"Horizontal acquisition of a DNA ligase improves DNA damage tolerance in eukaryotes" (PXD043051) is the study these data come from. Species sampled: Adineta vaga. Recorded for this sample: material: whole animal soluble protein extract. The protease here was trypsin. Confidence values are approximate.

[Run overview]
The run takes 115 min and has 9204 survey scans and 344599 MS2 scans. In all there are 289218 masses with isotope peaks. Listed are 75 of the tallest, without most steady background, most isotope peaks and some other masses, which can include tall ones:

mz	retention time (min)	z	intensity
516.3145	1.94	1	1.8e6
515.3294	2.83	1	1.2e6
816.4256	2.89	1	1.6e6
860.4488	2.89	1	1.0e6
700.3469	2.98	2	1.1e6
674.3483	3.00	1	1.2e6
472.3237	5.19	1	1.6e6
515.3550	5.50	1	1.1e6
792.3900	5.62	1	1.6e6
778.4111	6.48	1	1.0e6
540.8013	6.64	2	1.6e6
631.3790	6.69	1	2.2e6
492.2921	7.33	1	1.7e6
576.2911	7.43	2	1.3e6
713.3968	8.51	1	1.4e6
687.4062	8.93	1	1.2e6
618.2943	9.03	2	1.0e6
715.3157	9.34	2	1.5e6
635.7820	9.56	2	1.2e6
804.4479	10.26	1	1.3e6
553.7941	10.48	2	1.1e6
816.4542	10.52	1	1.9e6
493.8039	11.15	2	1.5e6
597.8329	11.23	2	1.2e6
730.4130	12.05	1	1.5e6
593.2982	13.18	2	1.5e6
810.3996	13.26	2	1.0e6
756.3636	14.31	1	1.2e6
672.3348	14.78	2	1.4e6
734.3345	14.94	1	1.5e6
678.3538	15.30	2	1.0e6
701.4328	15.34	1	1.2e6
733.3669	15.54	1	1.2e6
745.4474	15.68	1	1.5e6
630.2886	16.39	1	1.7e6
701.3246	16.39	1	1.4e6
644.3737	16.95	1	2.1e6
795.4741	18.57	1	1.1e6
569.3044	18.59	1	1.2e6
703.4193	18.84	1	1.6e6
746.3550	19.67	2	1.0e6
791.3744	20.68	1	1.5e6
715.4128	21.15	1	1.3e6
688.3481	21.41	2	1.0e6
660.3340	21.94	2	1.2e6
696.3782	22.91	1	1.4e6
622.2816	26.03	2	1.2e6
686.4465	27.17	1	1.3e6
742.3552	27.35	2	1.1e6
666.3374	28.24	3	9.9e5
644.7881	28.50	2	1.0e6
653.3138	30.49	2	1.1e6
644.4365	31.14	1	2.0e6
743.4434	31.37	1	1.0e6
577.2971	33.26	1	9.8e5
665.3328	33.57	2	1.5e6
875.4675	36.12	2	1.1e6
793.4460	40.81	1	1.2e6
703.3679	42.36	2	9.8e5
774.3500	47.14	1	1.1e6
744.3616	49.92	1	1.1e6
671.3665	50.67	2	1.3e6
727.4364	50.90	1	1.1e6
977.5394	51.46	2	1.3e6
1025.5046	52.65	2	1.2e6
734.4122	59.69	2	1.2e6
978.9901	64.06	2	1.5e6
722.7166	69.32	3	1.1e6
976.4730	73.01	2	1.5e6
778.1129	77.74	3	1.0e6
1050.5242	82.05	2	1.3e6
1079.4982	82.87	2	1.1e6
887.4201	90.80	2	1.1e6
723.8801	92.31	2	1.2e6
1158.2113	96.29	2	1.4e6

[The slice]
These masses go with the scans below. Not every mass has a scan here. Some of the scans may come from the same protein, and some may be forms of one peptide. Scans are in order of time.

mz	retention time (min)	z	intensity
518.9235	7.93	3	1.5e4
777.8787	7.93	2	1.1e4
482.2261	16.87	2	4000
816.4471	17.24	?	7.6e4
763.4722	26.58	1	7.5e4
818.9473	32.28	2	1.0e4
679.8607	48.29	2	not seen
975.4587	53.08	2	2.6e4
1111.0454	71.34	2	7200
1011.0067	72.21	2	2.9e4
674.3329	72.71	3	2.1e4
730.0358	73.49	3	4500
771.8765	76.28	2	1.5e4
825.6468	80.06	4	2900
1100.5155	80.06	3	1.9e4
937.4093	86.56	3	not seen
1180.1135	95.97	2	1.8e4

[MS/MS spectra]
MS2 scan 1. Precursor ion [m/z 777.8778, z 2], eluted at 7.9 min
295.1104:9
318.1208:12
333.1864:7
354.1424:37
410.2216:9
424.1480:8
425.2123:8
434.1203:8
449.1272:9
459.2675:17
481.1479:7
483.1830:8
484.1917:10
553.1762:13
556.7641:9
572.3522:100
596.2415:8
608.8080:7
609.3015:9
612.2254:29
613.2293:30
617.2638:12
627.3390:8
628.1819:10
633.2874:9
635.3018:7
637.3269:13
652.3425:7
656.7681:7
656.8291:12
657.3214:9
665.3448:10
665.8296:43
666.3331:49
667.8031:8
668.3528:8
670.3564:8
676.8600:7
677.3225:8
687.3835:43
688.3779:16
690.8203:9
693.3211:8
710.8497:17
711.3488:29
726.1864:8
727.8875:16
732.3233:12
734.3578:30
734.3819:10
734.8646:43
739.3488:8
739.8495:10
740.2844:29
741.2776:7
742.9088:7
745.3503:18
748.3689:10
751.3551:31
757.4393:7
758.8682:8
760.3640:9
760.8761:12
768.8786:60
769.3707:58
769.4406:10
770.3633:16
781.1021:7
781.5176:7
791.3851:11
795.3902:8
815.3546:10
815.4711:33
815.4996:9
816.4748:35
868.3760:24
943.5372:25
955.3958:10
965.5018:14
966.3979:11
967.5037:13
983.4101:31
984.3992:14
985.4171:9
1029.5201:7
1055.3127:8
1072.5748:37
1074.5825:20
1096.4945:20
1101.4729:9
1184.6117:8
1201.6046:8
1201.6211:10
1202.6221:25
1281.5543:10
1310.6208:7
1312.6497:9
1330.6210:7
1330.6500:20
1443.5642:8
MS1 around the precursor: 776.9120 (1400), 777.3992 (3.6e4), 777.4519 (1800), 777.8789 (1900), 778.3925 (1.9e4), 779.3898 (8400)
Assigned peaks: y(4) (459.2675); y(5) (572.3522); y(6) (687.3835); y(7) (815.4711); y(8) (943.5372); y(9) (1072.5748); y(10) (1201.6211); y(11) (1330.6500); y(11)++ (665.8296); y(12)++ (734.3578); b(3) (354.1424); b(4) (483.1830); b(5) (612.2254); b(6) (740.2844); b(7) (868.3760); b(8) (983.4101); b(9) (1096.4945); b(11) (1281.5543); b(12)++ (690.8203); y(6)-NH3 (670.3564); y(10)-NH3 (1184.6117); y(11)-H2O (1312.6497); y(11)-H2O++ (656.8291); y(11)-NH3++ (657.3214); b(8)-NH3 (966.3979); p-H2O++ (768.8786); p-NH3++ (769.3707); y(11)++ isotope (666.3331); y(12)++ isotope (734.8646)
Interpretation: SHEEEQKDLGQVR
Chance of being right: 0.99
Close rivals: n/a
From: Apoptotic chromatin condensation inducer in the nucleus (EDS130_LOCUS34242, A0A815E943, Adineta ricciae)

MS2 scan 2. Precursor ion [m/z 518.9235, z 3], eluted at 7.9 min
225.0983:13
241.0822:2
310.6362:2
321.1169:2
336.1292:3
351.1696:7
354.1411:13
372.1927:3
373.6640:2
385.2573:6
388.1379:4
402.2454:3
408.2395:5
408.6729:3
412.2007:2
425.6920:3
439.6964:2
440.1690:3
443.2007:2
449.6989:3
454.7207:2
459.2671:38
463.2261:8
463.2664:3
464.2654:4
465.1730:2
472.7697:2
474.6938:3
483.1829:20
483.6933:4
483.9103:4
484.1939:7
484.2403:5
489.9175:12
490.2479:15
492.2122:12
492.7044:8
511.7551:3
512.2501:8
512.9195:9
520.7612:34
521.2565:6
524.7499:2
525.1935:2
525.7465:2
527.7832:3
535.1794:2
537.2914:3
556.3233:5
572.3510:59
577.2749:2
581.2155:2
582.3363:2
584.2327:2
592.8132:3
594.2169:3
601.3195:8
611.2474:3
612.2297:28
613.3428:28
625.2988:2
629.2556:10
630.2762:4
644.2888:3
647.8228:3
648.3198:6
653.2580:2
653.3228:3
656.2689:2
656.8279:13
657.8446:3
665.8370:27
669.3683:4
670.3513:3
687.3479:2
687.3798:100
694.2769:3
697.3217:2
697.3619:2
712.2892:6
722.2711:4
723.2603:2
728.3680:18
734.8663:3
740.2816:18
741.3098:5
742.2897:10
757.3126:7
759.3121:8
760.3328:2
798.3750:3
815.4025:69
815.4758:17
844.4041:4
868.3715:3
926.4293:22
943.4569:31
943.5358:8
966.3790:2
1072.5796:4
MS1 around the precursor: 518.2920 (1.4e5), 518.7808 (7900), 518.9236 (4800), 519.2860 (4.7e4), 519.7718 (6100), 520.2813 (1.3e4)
Same neutral mass as scan 1, in a different charge state and at about the same time. Recurring here: scan 1's b(7), y(4), y(5), y(6), y(7), y(8), y(9) and y(11)++.
Assigned peaks: y(3) (402.2454); y(4) (459.2671); y(5) (572.3510); y(6) (687.3798); y(7) (815.4758); y(7)++ (408.2395); y(8) (943.5358); y(9) (1072.5796); y(10)++ (601.3195); y(11)++ (665.8370); b(2) (225.0983); b(3) (354.1411); b(4) (483.1829); b(5) (612.2297); b(6) (740.2816); b(7) (868.3715); b(8)++ (492.2122); y(6)-H2O (669.3683); y(6)-NH3 (670.3513); y(8)-H2O++ (463.2664); y(9)-H2O++ (527.7832); y(11)-H2O++ (656.8279); b(3)-H2O (336.1292); b(4)-H2O (465.1730); b(5)-H2O (594.2169); b(6)-H2O (722.2711); b(6)-NH3 (723.2603); b(7)-H2O++ (425.6920); b(8)-NH3 (966.3790); b(8)-NH3++ (483.6933); a(5) (584.2327); a(6) (712.2892); p-H2O+++ (512.9195); int EEE (388.1379); int HEEE (525.1935)
Interpretation: SHEEEQKDLGQVR
Chance of being right: 0.99
Close rivals: n/a
From: Apoptotic chromatin condensation inducer in the nucleus (EDS130_LOCUS34242, A0A815E943, Adineta ricciae)

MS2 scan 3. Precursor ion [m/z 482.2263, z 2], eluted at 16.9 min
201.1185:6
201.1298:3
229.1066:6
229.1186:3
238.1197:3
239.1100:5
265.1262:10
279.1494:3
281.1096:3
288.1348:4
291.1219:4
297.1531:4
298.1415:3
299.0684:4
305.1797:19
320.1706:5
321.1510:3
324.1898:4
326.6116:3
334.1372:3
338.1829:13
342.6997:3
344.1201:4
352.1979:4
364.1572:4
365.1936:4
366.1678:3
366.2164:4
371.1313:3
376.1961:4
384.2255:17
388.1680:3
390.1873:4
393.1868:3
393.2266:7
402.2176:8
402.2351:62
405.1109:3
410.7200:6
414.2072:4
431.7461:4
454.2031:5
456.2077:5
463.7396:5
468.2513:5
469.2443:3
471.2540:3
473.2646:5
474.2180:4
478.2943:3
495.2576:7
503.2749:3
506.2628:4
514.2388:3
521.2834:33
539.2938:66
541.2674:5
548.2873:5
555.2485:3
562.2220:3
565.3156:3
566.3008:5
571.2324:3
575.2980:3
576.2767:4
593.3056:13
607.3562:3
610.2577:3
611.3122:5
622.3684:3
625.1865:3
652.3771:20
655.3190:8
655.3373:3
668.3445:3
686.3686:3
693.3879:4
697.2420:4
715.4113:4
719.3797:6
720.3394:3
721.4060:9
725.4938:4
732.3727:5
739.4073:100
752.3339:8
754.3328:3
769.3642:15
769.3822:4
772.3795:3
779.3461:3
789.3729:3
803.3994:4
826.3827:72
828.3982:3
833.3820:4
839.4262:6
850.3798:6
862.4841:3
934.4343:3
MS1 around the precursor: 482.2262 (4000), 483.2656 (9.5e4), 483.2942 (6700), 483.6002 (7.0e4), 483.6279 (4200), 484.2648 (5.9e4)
Assigned peaks: y(3) (393.2266); y(5) (655.3190); y(6) (769.3642); y(7) (826.3827); b(4) (456.2077); b(5) (571.2324); y(3)-NH3 (376.1961); y(6)-NH3 (752.3339); b(3)-H2O (291.1219)
Interpretation: HGNFDAFR
Chance of being right: 0.70
Close rivals: n/a
From: Uncharacterized protein (EDS130_LOCUS9716, A0A813ZKQ2, Adineta ricciae), if the peptide is right

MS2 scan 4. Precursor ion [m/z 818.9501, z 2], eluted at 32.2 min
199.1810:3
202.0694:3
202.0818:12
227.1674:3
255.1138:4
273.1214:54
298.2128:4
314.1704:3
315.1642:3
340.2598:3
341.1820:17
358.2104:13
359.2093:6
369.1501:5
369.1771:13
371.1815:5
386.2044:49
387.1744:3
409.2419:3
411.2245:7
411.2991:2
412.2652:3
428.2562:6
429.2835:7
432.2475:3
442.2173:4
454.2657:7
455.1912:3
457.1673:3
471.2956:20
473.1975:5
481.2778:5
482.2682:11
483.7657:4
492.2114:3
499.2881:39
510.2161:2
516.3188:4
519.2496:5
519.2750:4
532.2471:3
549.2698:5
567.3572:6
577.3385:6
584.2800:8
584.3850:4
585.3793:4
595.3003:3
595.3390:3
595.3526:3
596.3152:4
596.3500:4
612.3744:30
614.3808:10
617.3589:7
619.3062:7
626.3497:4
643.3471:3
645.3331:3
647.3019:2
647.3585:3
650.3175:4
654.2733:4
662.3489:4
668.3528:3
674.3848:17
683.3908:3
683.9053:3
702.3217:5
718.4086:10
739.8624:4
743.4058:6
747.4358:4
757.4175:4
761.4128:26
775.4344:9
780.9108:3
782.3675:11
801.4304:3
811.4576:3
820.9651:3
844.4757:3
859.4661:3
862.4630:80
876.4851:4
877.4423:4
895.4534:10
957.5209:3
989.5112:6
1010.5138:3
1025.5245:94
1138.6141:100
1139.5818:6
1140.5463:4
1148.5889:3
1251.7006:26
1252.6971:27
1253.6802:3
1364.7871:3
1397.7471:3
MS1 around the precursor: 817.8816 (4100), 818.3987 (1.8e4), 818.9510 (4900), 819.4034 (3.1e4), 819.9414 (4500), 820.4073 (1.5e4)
Assigned peaks: y(4) (429.2835); y(5) (516.3188); y(6) (617.3589); y(7) (674.3848); y(8) (761.4128); y(9) (862.4630); y(10) (1025.5245); y(11) (1138.6141); y(12) (1251.7006); y(12)++ (626.3497); y(13) (1364.7871); y(14)++ (718.4086); b(2) (202.0818); b(3) (273.1214); b(4) (386.2044); b(5) (499.2881); b(6) (612.3744); b(7) (775.4344); b(8) (876.4851); y(8)-H2O (743.4058); b(3)-H2O (255.1138); b(4)-NH3 (369.1771); b(5)-H2O (481.2778); b(5)-NH3 (482.2682); b(6)-NH3 (595.3390); b(7)-H2O (757.4175); b(8)-NH3 (859.4661); a(4) (358.2104); a(5) (471.2956); int ALI (298.2128); int LII (340.2598); int ALII (411.2991); y(12) isotope (1252.6971)
Interpretation: SNALIIYTSGTSGKPK
Chance of being right: 0.99
Close rivals: n/a
From: Uncharacterized protein (EDS130_LOCUS7993, A0A813X3W5, Adineta ricciae)

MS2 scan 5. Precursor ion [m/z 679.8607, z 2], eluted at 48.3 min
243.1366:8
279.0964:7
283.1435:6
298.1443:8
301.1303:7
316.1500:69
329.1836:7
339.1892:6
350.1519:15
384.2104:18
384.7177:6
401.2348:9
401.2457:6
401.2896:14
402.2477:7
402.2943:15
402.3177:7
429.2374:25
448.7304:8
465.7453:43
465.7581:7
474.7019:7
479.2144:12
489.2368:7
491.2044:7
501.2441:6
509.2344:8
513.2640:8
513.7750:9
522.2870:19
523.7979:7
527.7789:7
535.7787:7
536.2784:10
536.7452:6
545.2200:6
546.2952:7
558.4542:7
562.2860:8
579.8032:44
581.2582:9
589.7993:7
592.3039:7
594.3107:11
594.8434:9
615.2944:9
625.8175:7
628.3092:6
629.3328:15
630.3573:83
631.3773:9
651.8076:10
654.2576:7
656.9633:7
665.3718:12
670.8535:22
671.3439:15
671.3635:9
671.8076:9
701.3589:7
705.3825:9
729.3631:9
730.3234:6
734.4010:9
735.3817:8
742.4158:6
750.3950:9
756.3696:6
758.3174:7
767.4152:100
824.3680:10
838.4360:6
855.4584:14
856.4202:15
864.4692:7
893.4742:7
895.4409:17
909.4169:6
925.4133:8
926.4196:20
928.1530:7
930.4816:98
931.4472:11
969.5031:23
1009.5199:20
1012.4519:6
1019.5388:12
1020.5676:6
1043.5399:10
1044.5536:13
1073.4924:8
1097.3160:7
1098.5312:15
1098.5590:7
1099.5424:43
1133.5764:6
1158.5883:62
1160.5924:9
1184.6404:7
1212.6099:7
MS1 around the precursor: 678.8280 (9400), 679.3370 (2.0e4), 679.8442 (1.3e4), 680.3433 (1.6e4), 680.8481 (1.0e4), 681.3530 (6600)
Assigned peaks: y(3) (401.2896); y(5) (630.3573); y(6) (767.4152); y(6)++ (384.2104); y(7) (930.4816); y(7)++ (465.7453); y(8)++ (522.2870); y(9) (1158.5883); y(9)++ (579.8032); b(3) (316.1500); b(4) (429.2374); b(5) (592.3039); b(6) (729.3631); y(6)-NH3 (750.3950); y(8)-NH3++ (513.7750); b(3)-H2O (298.1443); a(6) (701.3589); p-H2O++ (670.8535); p-NH3++ (671.3439); int YH (301.1303)
Interpretation: SLDIYHNDIIR
Chance of being right: 0.85
Close rivals: n/a
From: Uncharacterized protein (EDS130_LOCUS9716, A0A813ZKQ2, Adineta ricciae)

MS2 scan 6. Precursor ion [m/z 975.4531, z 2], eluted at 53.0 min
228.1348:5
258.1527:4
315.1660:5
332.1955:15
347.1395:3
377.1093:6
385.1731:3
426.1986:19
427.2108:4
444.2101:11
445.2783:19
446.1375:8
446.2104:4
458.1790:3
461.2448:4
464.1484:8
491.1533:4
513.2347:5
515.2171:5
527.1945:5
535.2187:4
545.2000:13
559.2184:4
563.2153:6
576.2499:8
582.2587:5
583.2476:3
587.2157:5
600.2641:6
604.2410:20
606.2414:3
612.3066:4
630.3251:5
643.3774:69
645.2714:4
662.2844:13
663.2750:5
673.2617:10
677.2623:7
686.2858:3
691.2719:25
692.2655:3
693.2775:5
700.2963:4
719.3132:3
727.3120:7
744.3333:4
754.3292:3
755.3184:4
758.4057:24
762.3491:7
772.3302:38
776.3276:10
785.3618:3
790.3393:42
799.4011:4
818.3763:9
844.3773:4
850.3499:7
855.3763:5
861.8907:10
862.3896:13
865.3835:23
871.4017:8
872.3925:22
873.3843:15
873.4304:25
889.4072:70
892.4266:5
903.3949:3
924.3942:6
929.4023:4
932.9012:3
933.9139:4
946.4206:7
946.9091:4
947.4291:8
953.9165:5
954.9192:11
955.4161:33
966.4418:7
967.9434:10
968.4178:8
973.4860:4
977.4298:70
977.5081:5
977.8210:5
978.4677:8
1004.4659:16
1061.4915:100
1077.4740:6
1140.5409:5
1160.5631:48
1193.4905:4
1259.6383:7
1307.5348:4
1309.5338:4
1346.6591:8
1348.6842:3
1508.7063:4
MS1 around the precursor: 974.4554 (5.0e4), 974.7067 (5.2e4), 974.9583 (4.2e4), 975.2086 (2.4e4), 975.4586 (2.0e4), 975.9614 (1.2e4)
Assigned peaks: y(3) (332.1955); y(4) (445.2783); y(10) (1061.4915); y(11) (1160.5631); y(12) (1259.6383); y(12)++ (630.3251); y(13) (1346.6591); y(15)++ (818.3763); y(16)++ (861.8907); b(2) (228.1348); b(3) (315.1660); b(4) (444.2101); b(5) (604.2410); b(6) (691.2719); b(7) (790.3393); b(8) (889.4072); b(9) (946.4206); y(8)-H2O (873.3843); b(4)-H2O (426.1986); b(5)-NH3 (587.2157); b(6)-H2O (673.2617); b(7)-H2O (772.3302); b(8)-H2O (871.4017); b(8)-NH3 (872.3925); b(9)-NH3 (929.4023); a(6) (663.2750); a(7) (762.3491); p-H2O++ (966.4418); int C(+57.02)SV (347.1395); int SEC(+57.02) (377.1093); y(16)++ isotope (862.3896); b(9) isotope (947.4291)
Interpretation: NISEC(+57.02)SVVGIDDS(+27.99)TLGQK
Chance of being right: 0.40
Close rivals: NISEC(+57.02)SVVGIDDST(+27.99)LGQK 0.35; NISEC(+57.02)SVVGIDDSTLGQK(+27.99) 0.10
The fragments leave the site open.
From: Uncharacterized protein (EDS130_LOCUS7993, A0A813X3W5, Adineta ricciae)

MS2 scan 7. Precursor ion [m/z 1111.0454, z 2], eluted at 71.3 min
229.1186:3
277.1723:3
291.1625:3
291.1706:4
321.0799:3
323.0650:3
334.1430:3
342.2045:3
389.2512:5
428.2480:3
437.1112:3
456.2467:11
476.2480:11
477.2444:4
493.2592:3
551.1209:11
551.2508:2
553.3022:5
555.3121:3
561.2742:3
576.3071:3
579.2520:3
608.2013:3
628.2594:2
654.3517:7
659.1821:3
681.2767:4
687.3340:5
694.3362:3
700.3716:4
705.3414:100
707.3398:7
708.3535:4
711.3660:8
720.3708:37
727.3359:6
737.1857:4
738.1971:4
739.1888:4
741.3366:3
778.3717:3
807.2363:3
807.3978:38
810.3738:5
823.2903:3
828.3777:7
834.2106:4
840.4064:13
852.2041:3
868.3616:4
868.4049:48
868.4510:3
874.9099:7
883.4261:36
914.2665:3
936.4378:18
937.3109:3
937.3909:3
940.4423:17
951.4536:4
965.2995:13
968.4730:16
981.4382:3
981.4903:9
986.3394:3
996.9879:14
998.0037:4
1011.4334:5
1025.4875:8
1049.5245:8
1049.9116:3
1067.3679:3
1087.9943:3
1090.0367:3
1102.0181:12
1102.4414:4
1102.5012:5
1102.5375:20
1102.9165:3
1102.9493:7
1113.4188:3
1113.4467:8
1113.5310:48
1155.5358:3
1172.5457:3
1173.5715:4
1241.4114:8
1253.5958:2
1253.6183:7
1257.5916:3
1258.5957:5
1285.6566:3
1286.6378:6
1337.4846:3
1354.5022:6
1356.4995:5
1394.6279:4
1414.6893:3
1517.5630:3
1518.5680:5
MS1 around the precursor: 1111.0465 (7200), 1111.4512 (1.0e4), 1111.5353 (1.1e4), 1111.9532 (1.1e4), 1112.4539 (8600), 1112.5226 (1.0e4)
Assigned peaks: y(3) (291.1625); y(5) (476.2480); y(7) (720.3708); y(8) (807.3978); y(9) (936.4378); y(10) (1049.5245); y(12) (1253.6183); y(17)++ (883.4261); y(18)++ (940.4423); y(19)++ (996.9879); b(2) (229.1186); b(3) (342.2045); b(4) (456.2467); b(5) (553.3022); b(6) (654.3517); b(7) (711.3660); b(8) (840.4064); b(9) (968.4730); b(10) (1025.4875); b(11) (1172.5457); b(12) (1285.6566); b(13) (1414.6893); y(17)-NH3++ (874.9099); b(7)-NH3 (694.3362); b(9)-NH3 (951.4536); b(11)-NH3 (1155.5358); a(4) (428.2480); p-H2O++ (1102.0181); p-NH3++ (1102.5375)
Interpretation: VELNPTGEQGFIESPFGQSGK
Chance of being right: 0.99
Close rivals: n/a
From: Selenocysteine-specific elongation factor (BJG266_LOCUS6431, A0A813UJ66, Adineta steineri)
Further peaks fit a co-eluting peptide: C(+57.02)C(+57.02)DDGEDLFEIYPDSSTAK (2+), giving y(5) (493.2592); b(4) (551.1209); y(7) (705.3414); b(6) (737.1857); y(8) (868.4049); b(8) (965.2995); y(9) (981.4903); b(10) (1241.4114); b(11) (1354.5022); b(12) (1517.5630)

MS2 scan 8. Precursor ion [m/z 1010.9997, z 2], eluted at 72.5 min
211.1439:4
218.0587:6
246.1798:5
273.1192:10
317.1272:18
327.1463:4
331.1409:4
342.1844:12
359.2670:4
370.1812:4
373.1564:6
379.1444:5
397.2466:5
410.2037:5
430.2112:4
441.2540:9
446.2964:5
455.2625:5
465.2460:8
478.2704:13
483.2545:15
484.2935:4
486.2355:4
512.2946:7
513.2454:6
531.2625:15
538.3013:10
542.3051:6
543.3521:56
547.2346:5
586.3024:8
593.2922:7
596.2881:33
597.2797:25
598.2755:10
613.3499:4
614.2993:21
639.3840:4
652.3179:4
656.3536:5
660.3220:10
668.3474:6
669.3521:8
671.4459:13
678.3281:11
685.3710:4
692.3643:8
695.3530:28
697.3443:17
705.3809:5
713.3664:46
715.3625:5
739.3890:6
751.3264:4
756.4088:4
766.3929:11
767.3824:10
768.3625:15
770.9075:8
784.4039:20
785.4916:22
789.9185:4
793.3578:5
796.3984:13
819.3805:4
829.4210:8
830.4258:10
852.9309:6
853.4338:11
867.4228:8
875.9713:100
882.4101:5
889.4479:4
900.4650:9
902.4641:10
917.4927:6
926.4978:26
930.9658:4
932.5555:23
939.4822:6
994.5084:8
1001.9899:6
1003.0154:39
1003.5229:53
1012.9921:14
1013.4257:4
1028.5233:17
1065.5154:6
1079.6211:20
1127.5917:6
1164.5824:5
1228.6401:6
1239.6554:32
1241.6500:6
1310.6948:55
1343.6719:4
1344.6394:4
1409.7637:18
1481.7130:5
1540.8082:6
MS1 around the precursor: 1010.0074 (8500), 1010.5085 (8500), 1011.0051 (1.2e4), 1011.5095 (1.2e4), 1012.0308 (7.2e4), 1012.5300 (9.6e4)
Assigned peaks: y(4) (478.2704); y(5) (593.2922); y(6) (692.3643); y(7) (829.4210); y(8) (900.4650); y(9) (1028.5233); y(10) (1127.5917); y(11) (1228.6401); y(12) (1343.6719); y(14)++ (796.3984); y(15)++ (852.9309); y(16)++ (902.4641); b(2) (218.0587); b(3) (317.1272); b(4) (430.2112); b(5) (531.2625); b(6) (678.3281); b(7) (793.3578); b(5)-H2O (513.2454); b(6)-H2O (660.3220); p-H2O++ (1001.9899); y(15)++ isotope (853.4338)
Interpretation: GC(+57.02)VLTFDTVQAHVDSMIK
Chance of being right: 0.99
Close rivals: n/a
From: Uncharacterized protein (EDS130_LOCUS7993, A0A813X3W5, Adineta ricciae)

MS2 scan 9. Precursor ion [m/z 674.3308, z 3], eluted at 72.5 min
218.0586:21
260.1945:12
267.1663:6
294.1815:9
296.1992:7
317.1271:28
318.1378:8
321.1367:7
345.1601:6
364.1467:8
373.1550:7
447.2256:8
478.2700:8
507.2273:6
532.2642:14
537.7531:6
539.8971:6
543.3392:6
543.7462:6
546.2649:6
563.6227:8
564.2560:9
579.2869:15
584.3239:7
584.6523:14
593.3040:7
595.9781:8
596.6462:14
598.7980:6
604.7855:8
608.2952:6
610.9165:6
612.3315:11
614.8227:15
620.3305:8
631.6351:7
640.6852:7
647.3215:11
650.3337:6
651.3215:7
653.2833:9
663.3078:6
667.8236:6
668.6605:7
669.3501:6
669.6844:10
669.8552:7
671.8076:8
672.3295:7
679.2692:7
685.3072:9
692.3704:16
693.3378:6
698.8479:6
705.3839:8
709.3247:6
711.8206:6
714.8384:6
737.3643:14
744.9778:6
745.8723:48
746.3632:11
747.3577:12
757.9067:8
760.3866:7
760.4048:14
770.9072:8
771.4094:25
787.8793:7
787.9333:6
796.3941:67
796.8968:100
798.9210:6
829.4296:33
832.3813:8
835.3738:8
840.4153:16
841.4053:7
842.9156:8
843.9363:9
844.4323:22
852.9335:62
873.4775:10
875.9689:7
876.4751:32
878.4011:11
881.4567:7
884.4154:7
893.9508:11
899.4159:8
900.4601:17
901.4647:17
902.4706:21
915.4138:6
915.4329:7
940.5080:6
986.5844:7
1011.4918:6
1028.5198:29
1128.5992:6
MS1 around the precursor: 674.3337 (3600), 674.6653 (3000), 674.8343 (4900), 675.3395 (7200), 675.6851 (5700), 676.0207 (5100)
Same neutral mass as scan 8, in a different charge state and at about the same time. Recurring here: that scan's y(5), y(6), y(7), y(8), y(9), y(14)++, y(15)++ and y(16)++.
Assigned peaks: y(2) (260.1945); y(4) (478.2700); y(5) (593.3040); y(6) (692.3704); y(7) (829.4296); y(8) (900.4601); y(9) (1028.5198); y(11)++ (614.8227); y(12)++ (672.3295); y(13)++ (745.8723); y(14)++ (796.3941); y(15)++ (852.9335); y(16)++ (902.4706); b(2) (218.0586); b(3) (317.1271); b(13)++ (714.8384); y(9)-NH3 (1011.4918); y(13)-NH3++ (737.3643); y(14)-NH3++ (787.8793); y(15)-H2O++ (843.9363); y(15)-NH3++ (844.4323); y(16)-NH3++ (893.9508); p-NH3+++ (668.6605); y(14)++ isotope (796.8968); y(8) isotope (901.4647)
Interpretation: GC(+57.02)VLTFDTVQAHVDSMIK
Chance of being right: 0.99
Close rivals: n/a
From: Uncharacterized protein (EDS130_LOCUS7993, A0A813X3W5, Adineta ricciae)

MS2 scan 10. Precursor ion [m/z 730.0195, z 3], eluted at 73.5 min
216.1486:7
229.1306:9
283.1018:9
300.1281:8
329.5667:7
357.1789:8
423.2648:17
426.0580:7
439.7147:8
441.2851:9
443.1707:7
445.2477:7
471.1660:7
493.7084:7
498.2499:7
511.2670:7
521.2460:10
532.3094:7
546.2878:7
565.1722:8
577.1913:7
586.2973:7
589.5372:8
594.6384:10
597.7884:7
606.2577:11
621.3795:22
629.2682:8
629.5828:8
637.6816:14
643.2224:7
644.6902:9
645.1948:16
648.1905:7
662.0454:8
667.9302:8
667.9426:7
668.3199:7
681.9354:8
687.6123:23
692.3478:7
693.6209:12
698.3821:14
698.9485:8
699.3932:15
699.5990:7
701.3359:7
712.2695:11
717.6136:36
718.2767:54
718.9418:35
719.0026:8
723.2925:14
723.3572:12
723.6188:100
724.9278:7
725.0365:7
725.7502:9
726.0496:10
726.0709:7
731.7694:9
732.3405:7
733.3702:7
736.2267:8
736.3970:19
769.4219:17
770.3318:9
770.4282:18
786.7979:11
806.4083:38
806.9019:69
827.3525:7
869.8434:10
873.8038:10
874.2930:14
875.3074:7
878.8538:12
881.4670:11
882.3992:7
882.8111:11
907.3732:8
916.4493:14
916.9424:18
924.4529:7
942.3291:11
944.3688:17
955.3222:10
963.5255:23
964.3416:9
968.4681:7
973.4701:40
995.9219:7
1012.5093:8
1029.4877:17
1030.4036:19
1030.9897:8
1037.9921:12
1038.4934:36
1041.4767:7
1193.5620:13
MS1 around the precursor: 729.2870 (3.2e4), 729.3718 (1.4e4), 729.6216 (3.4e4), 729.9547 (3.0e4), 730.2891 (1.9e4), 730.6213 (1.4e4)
Assigned peaks: y(4) (586.2973); y(5) (733.3702); y(9) (1193.5620); y(11)++ (701.3359); y(13)++ (806.4083); y(15)++ (916.4493); y(16)++ (973.4701); y(17)++ (1037.9921); b(3) (357.1789); b(8) (924.4529); b(9)++ (498.2499); y(6)-H2O++ (439.7147); y(17)-NH3++ (1029.4877)
Interpretation: IENGYPLHAPEAYFTYFR
Chance of being right: 0.90
Close rivals: n/a
From: Protein-tyrosine-phosphatase (XAT740_LOCUS20151, A0A814RN37, Adineta ricciae)

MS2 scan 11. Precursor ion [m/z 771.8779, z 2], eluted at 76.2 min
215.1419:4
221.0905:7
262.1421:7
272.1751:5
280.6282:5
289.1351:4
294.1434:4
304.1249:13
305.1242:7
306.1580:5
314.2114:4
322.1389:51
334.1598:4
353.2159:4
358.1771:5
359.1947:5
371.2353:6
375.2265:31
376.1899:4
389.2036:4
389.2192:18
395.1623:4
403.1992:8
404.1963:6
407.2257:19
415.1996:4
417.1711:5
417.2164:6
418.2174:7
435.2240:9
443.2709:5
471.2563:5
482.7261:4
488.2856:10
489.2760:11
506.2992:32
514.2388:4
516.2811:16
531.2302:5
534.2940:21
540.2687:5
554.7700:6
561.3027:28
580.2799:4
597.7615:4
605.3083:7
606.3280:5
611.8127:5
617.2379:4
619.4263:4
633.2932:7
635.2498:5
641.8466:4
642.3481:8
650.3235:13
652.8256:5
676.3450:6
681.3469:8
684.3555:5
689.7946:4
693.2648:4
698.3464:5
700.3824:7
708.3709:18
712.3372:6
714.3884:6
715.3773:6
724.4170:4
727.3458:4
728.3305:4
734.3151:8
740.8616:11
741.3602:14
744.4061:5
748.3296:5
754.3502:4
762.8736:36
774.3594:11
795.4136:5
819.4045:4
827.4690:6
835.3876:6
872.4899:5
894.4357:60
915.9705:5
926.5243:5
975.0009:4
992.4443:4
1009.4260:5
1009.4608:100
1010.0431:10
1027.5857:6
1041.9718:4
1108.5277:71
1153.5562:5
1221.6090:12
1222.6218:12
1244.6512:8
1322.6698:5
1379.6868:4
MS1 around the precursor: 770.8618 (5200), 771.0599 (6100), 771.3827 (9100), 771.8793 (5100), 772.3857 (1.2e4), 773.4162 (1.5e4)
Assigned peaks: y(2) (262.1421); y(3) (375.2265); y(4) (561.3027); y(5) (708.3709); y(7) (894.4357); y(8) (1009.4608); y(9) (1108.5277); y(9)++ (554.7700); y(10) (1221.6090); y(11) (1322.6698); y(12) (1379.6868); b(2) (221.0905); b(3) (322.1389); b(4) (435.2240); b(5) (534.2940); b(8) (835.3876); y(6)-H2O (819.4045); y(8)-NH3 (992.4443); y(11)-H2O++ (652.8256); y(12)-H2O++ (681.3469); b(3)-H2O (304.1249); b(4)-H2O (417.2164); b(5)-H2O (516.2811); a(3) (294.1434); a(4) (407.2257); a(5) (506.2992); p-H2O++ (762.8736); int WLD (415.1996); y(10) isotope (1222.6218)
Interpretation: YGTLVDGEFWLDK
Chance of being right: 0.99
Close rivals: n/a
From: Apoptotic chromatin condensation inducer in the nucleus (EDS130_LOCUS34242, A0A815E943, Adineta ricciae)

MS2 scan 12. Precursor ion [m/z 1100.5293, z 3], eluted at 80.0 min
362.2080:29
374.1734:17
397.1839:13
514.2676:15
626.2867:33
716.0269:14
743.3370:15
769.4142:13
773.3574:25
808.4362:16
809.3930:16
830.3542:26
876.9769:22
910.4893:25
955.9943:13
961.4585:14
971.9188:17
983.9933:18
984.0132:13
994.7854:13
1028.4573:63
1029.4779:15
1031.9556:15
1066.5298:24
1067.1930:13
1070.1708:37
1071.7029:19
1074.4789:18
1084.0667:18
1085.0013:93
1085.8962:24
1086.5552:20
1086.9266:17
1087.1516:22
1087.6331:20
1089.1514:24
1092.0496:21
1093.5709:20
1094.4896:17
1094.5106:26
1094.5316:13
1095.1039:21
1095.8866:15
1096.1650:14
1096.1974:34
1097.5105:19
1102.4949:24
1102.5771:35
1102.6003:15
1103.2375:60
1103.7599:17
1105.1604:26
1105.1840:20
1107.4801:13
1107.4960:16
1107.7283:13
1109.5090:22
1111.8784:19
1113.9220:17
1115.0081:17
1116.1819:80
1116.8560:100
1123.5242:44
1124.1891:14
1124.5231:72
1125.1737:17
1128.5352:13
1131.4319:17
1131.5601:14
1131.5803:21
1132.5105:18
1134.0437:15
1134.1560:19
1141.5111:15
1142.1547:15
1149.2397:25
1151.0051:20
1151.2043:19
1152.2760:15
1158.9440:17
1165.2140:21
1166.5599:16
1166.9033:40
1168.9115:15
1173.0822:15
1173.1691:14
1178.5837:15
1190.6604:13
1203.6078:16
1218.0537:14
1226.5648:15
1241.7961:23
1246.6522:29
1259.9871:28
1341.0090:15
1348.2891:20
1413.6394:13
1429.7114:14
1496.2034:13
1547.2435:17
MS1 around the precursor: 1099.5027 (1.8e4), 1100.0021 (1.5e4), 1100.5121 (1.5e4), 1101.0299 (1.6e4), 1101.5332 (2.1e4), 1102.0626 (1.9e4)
Assigned peaks: y(3) (362.2080); y(10) (1131.5601); b(4) (397.1839); b(7) (626.2867); b(8) (773.3574); b(17)++ (971.9188); b(18)++ (1028.4573); b(19)++ (1085.0013); b(22)++ (1226.5648); b(20)-H2O++ (1124.5231); b(22)-NH3++ (1218.0537); p-H2O+++ (1094.5106)
Interpretation: HATSGTAFPQC(+57.02)QFDHWALLPGEPFELNTK
Chance of being right: 0.90
Close rivals: n/a
From: Elongation factor EFG domain-containing protein (EDS130_LOCUS19285, A0A814N217, Adineta ricciae)

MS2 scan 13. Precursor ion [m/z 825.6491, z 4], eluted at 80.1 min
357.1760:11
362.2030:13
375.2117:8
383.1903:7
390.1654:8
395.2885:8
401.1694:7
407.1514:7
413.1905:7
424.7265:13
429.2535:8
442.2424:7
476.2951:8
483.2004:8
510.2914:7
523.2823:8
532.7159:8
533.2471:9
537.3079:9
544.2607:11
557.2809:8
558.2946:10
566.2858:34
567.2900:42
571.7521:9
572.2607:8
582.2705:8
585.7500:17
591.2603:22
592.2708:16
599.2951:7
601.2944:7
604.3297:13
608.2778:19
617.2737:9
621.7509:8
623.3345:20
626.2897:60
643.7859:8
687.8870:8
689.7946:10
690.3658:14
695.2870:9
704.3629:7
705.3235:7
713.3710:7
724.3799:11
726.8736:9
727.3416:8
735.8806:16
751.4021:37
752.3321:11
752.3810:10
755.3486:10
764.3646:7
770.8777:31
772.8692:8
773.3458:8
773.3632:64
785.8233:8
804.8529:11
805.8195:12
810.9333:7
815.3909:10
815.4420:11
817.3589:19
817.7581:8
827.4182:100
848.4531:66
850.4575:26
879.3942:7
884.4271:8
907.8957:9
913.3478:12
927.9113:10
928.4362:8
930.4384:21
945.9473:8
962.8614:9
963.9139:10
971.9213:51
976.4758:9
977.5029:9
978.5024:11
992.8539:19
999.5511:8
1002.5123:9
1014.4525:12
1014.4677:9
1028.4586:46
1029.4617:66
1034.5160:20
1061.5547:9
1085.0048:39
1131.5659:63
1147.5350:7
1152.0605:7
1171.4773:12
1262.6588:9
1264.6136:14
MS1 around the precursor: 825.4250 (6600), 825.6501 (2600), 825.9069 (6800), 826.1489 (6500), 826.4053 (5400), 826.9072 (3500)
Same neutral mass as scan 12, at another charge and at about the same time. The peaks in common include scan 12's b(7), b(8), b(17)++, b(18)++, b(19)++, y(3) and y(10).
Assigned peaks: y(3) (362.2030); y(5) (604.3297); y(6) (751.4021); y(7) (848.4531); y(7)++ (424.7265); y(8) (977.5029); y(9) (1034.5160); y(10) (1131.5659); y(10)++ (566.2858); b(7) (626.2897); b(8) (773.3632); b(12)++ (643.7859); b(17)++ (971.9213); b(18)++ (1028.4586); b(19)++ (1085.0048); y(10)-H2O++ (557.2809); b(7)-H2O (608.2778); b(8)-H2O (755.3486); int ELN (357.1760); int PFELN (601.2944)
Interpretation: HATSGTAFPQC(+57.02)QFDHWALLPGEPFELNTK
Chance of being right: 0.90
Close rivals: n/a
From: Elongation factor EFG domain-containing protein (EDS130_LOCUS19285, A0A814N217, Adineta ricciae)

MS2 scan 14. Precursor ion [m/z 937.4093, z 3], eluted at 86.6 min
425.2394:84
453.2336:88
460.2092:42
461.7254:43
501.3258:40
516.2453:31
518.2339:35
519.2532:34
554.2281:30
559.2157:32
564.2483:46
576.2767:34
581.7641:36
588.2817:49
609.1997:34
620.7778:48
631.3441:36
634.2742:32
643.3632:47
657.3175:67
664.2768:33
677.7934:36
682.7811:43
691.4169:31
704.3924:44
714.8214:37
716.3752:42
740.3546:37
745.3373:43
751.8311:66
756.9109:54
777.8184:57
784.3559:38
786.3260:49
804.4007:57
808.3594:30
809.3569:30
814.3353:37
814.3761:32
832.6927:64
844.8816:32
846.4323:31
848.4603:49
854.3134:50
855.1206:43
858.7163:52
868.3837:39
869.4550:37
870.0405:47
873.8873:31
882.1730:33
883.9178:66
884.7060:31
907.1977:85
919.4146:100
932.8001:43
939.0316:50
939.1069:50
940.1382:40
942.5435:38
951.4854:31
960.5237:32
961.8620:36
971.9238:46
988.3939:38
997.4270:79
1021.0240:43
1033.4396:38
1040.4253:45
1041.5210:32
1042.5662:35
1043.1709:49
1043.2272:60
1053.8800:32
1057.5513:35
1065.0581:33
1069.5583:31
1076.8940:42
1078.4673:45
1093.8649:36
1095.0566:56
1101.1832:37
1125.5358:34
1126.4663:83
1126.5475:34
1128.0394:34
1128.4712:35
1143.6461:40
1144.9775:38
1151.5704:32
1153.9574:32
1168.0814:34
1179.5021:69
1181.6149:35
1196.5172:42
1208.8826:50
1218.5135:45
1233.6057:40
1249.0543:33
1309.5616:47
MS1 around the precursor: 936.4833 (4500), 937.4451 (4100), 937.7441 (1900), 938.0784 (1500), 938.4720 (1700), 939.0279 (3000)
Assigned peaks: y(4) (576.2767); y(6) (868.3837); y(7) (997.4270); y(8) (1126.4663); y(10)++ (677.7934); y(12)++ (808.3594); y(18)++ (1179.5021); b(4) (453.2336); b(6) (657.3175); b(8) (919.4146); b(8)++ (460.2092); b(11) (1309.5616); b(13)++ (786.3260); b(16)++ (971.9238); b(13)-NH3++ (777.8184); int EYEH (559.2157)
Interpretation: AMLHGFFDFENFDLEEYEHYEK
Chance of being right: 0.99
Close rivals: n/a
From: Protein-tyrosine-phosphatase (XAT740_LOCUS20151, A0A814RN37, Adineta ricciae)

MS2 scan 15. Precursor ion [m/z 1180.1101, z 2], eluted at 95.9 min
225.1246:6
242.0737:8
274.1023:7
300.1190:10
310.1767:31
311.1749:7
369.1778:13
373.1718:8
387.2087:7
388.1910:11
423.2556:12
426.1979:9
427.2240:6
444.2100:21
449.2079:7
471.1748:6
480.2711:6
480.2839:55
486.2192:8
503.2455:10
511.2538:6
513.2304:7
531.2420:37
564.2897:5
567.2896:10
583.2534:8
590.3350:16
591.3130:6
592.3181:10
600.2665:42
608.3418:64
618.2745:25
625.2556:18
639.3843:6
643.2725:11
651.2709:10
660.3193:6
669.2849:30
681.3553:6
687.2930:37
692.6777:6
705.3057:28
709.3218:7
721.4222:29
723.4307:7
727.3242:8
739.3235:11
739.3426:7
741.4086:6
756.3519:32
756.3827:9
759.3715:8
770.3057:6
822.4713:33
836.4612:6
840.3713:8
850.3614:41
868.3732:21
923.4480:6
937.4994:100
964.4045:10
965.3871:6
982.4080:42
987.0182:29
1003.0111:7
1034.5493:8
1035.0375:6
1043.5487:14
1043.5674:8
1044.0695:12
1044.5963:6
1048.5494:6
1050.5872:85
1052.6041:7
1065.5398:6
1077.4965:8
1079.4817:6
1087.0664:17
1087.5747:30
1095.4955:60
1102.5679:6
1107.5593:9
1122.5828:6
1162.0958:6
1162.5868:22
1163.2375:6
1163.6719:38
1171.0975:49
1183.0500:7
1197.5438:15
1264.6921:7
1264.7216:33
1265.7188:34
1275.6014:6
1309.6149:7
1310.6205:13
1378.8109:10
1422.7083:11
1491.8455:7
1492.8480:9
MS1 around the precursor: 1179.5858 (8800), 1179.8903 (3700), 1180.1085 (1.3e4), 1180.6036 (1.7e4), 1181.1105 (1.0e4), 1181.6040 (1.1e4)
Assigned peaks: y(2) (310.1767); y(3) (423.2556); y(4) (480.2839); y(5) (608.3418); y(6) (721.4222); y(7) (822.4713); y(8) (937.4994); y(9) (1050.5872); y(10) (1163.6719); y(11) (1264.7216); y(13) (1491.8455); y(18)++ (987.0182); y(19)++ (1043.5487); y(20)++ (1087.0664); y(21)++ (1122.5828); b(3) (274.1023); b(5) (444.2100); b(6) (531.2420); b(7) (618.2745); b(8) (705.3057); b(9) (868.3732); b(10) (982.4080); b(11) (1095.4955); b(13) (1309.6149); b(14) (1422.7083); y(5)-NH3 (591.3130); y(19)-H2O++ (1034.5493); y(19)-NH3++ (1035.0375); b(4)-H2O (369.1778); b(5)-H2O (426.1979); b(6)-H2O (513.2304); b(7)-H2O (600.2665); b(8)-H2O (687.2930); b(9)-H2O (850.3614); b(10)-H2O (964.4045); b(10)-NH3 (965.3871); b(11)-H2O (1077.4965); a(6) (503.2455); a(9) (840.3713); p-H2O++ (1171.0975); y(20)++ isotope (1087.5747); y(11) isotope (1265.7188); y(13) isotope (1492.8480)
Interpretation: DASLGSSSYNLTLLDTLQGLYK
Chance of being right: 0.99
Close rivals: n/a
From: Protein-tyrosine-phosphatase (XAT740_LOCUS20151, A0A814RN37, Adineta ricciae)

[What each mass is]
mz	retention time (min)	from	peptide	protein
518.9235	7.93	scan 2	SHEEEQKDLGQVR	Apoptotic chromatin condensation inducer in the nucleus (A0A815E943)
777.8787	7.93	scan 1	SHEEEQKDLGQVR	Apoptotic chromatin condensation inducer in the nucleus (A0A815E943)
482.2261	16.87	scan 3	HGNFDAFR (uncertain)	Uncharacterized protein (A0A813ZKQ2), if the peptide is right
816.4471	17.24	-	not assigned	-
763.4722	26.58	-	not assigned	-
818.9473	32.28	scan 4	SNALIIYTSGTSGKPK	Uncharacterized protein (A0A813X3W5)
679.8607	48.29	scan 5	SLDIYHNDIIR	Uncharacterized protein (A0A813ZKQ2)
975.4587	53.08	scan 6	NISEC(+57.02)SVVGIDDS(+27.99)TLGQK (site uncertain)	Uncharacterized protein (A0A813X3W5)
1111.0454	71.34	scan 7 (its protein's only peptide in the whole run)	VELNPTGEQGFIESPFGQSGK	Selenocysteine-specific elongation factor (A0A813UJ66) (rests on one peptide)
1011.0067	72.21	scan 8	GC(+57.02)VLTFDTVQAHVDSMIK	Uncharacterized protein (A0A813X3W5)
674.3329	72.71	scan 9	GC(+57.02)VLTFDTVQAHVDSMIK	Uncharacterized protein (A0A813X3W5)
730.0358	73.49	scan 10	IENGYPLHAPEAYFTYFR	Protein-tyrosine-phosphatase (A0A814RN37)
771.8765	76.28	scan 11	YGTLVDGEFWLDK	Apoptotic chromatin condensation inducer in the nucleus (A0A815E943)
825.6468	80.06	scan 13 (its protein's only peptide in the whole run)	HATSGTAFPQC(+57.02)QFDHWALLPGEPFELNTK	Elongation factor EFG domain-containing protein (A0A814N217) (rests on one peptide)
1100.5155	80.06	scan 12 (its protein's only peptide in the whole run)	HATSGTAFPQC(+57.02)QFDHWALLPGEPFELNTK	Elongation factor EFG domain-containing protein (A0A814N217) (rests on one peptide)
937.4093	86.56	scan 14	AMLHGFFDFENFDLEEYEHYEK	Protein-tyrosine-phosphatase (A0A814RN37)
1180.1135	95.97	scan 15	DASLGSSSYNLTLLDTLQGLYK	Protein-tyrosine-phosphatase (A0A814RN37)

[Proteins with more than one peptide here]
- Scans 1, 2 and 11: 2 peptides of Apoptotic chromatin condensation inducer in the nucleus (EDS130_LOCUS34242, A0A815E943, Adineta ricciae). These scans cover residues 298-310 and 651-663 of its 909 residues.
- Scans 4, 6, 8 and 9: 3 peptides of Uncharacterized protein (EDS130_LOCUS7993, A0A813X3W5, Adineta ricciae). These scans cover residues 197-230 and 505-522 of its 584 residues.
- Scans 10, 14 and 15: 3 peptides of Protein-tyrosine-phosphatase (XAT740_LOCUS20151, A0A814RN37, Adineta ricciae). These scans cover residues 141-184 and 210-227 of its 665 residues.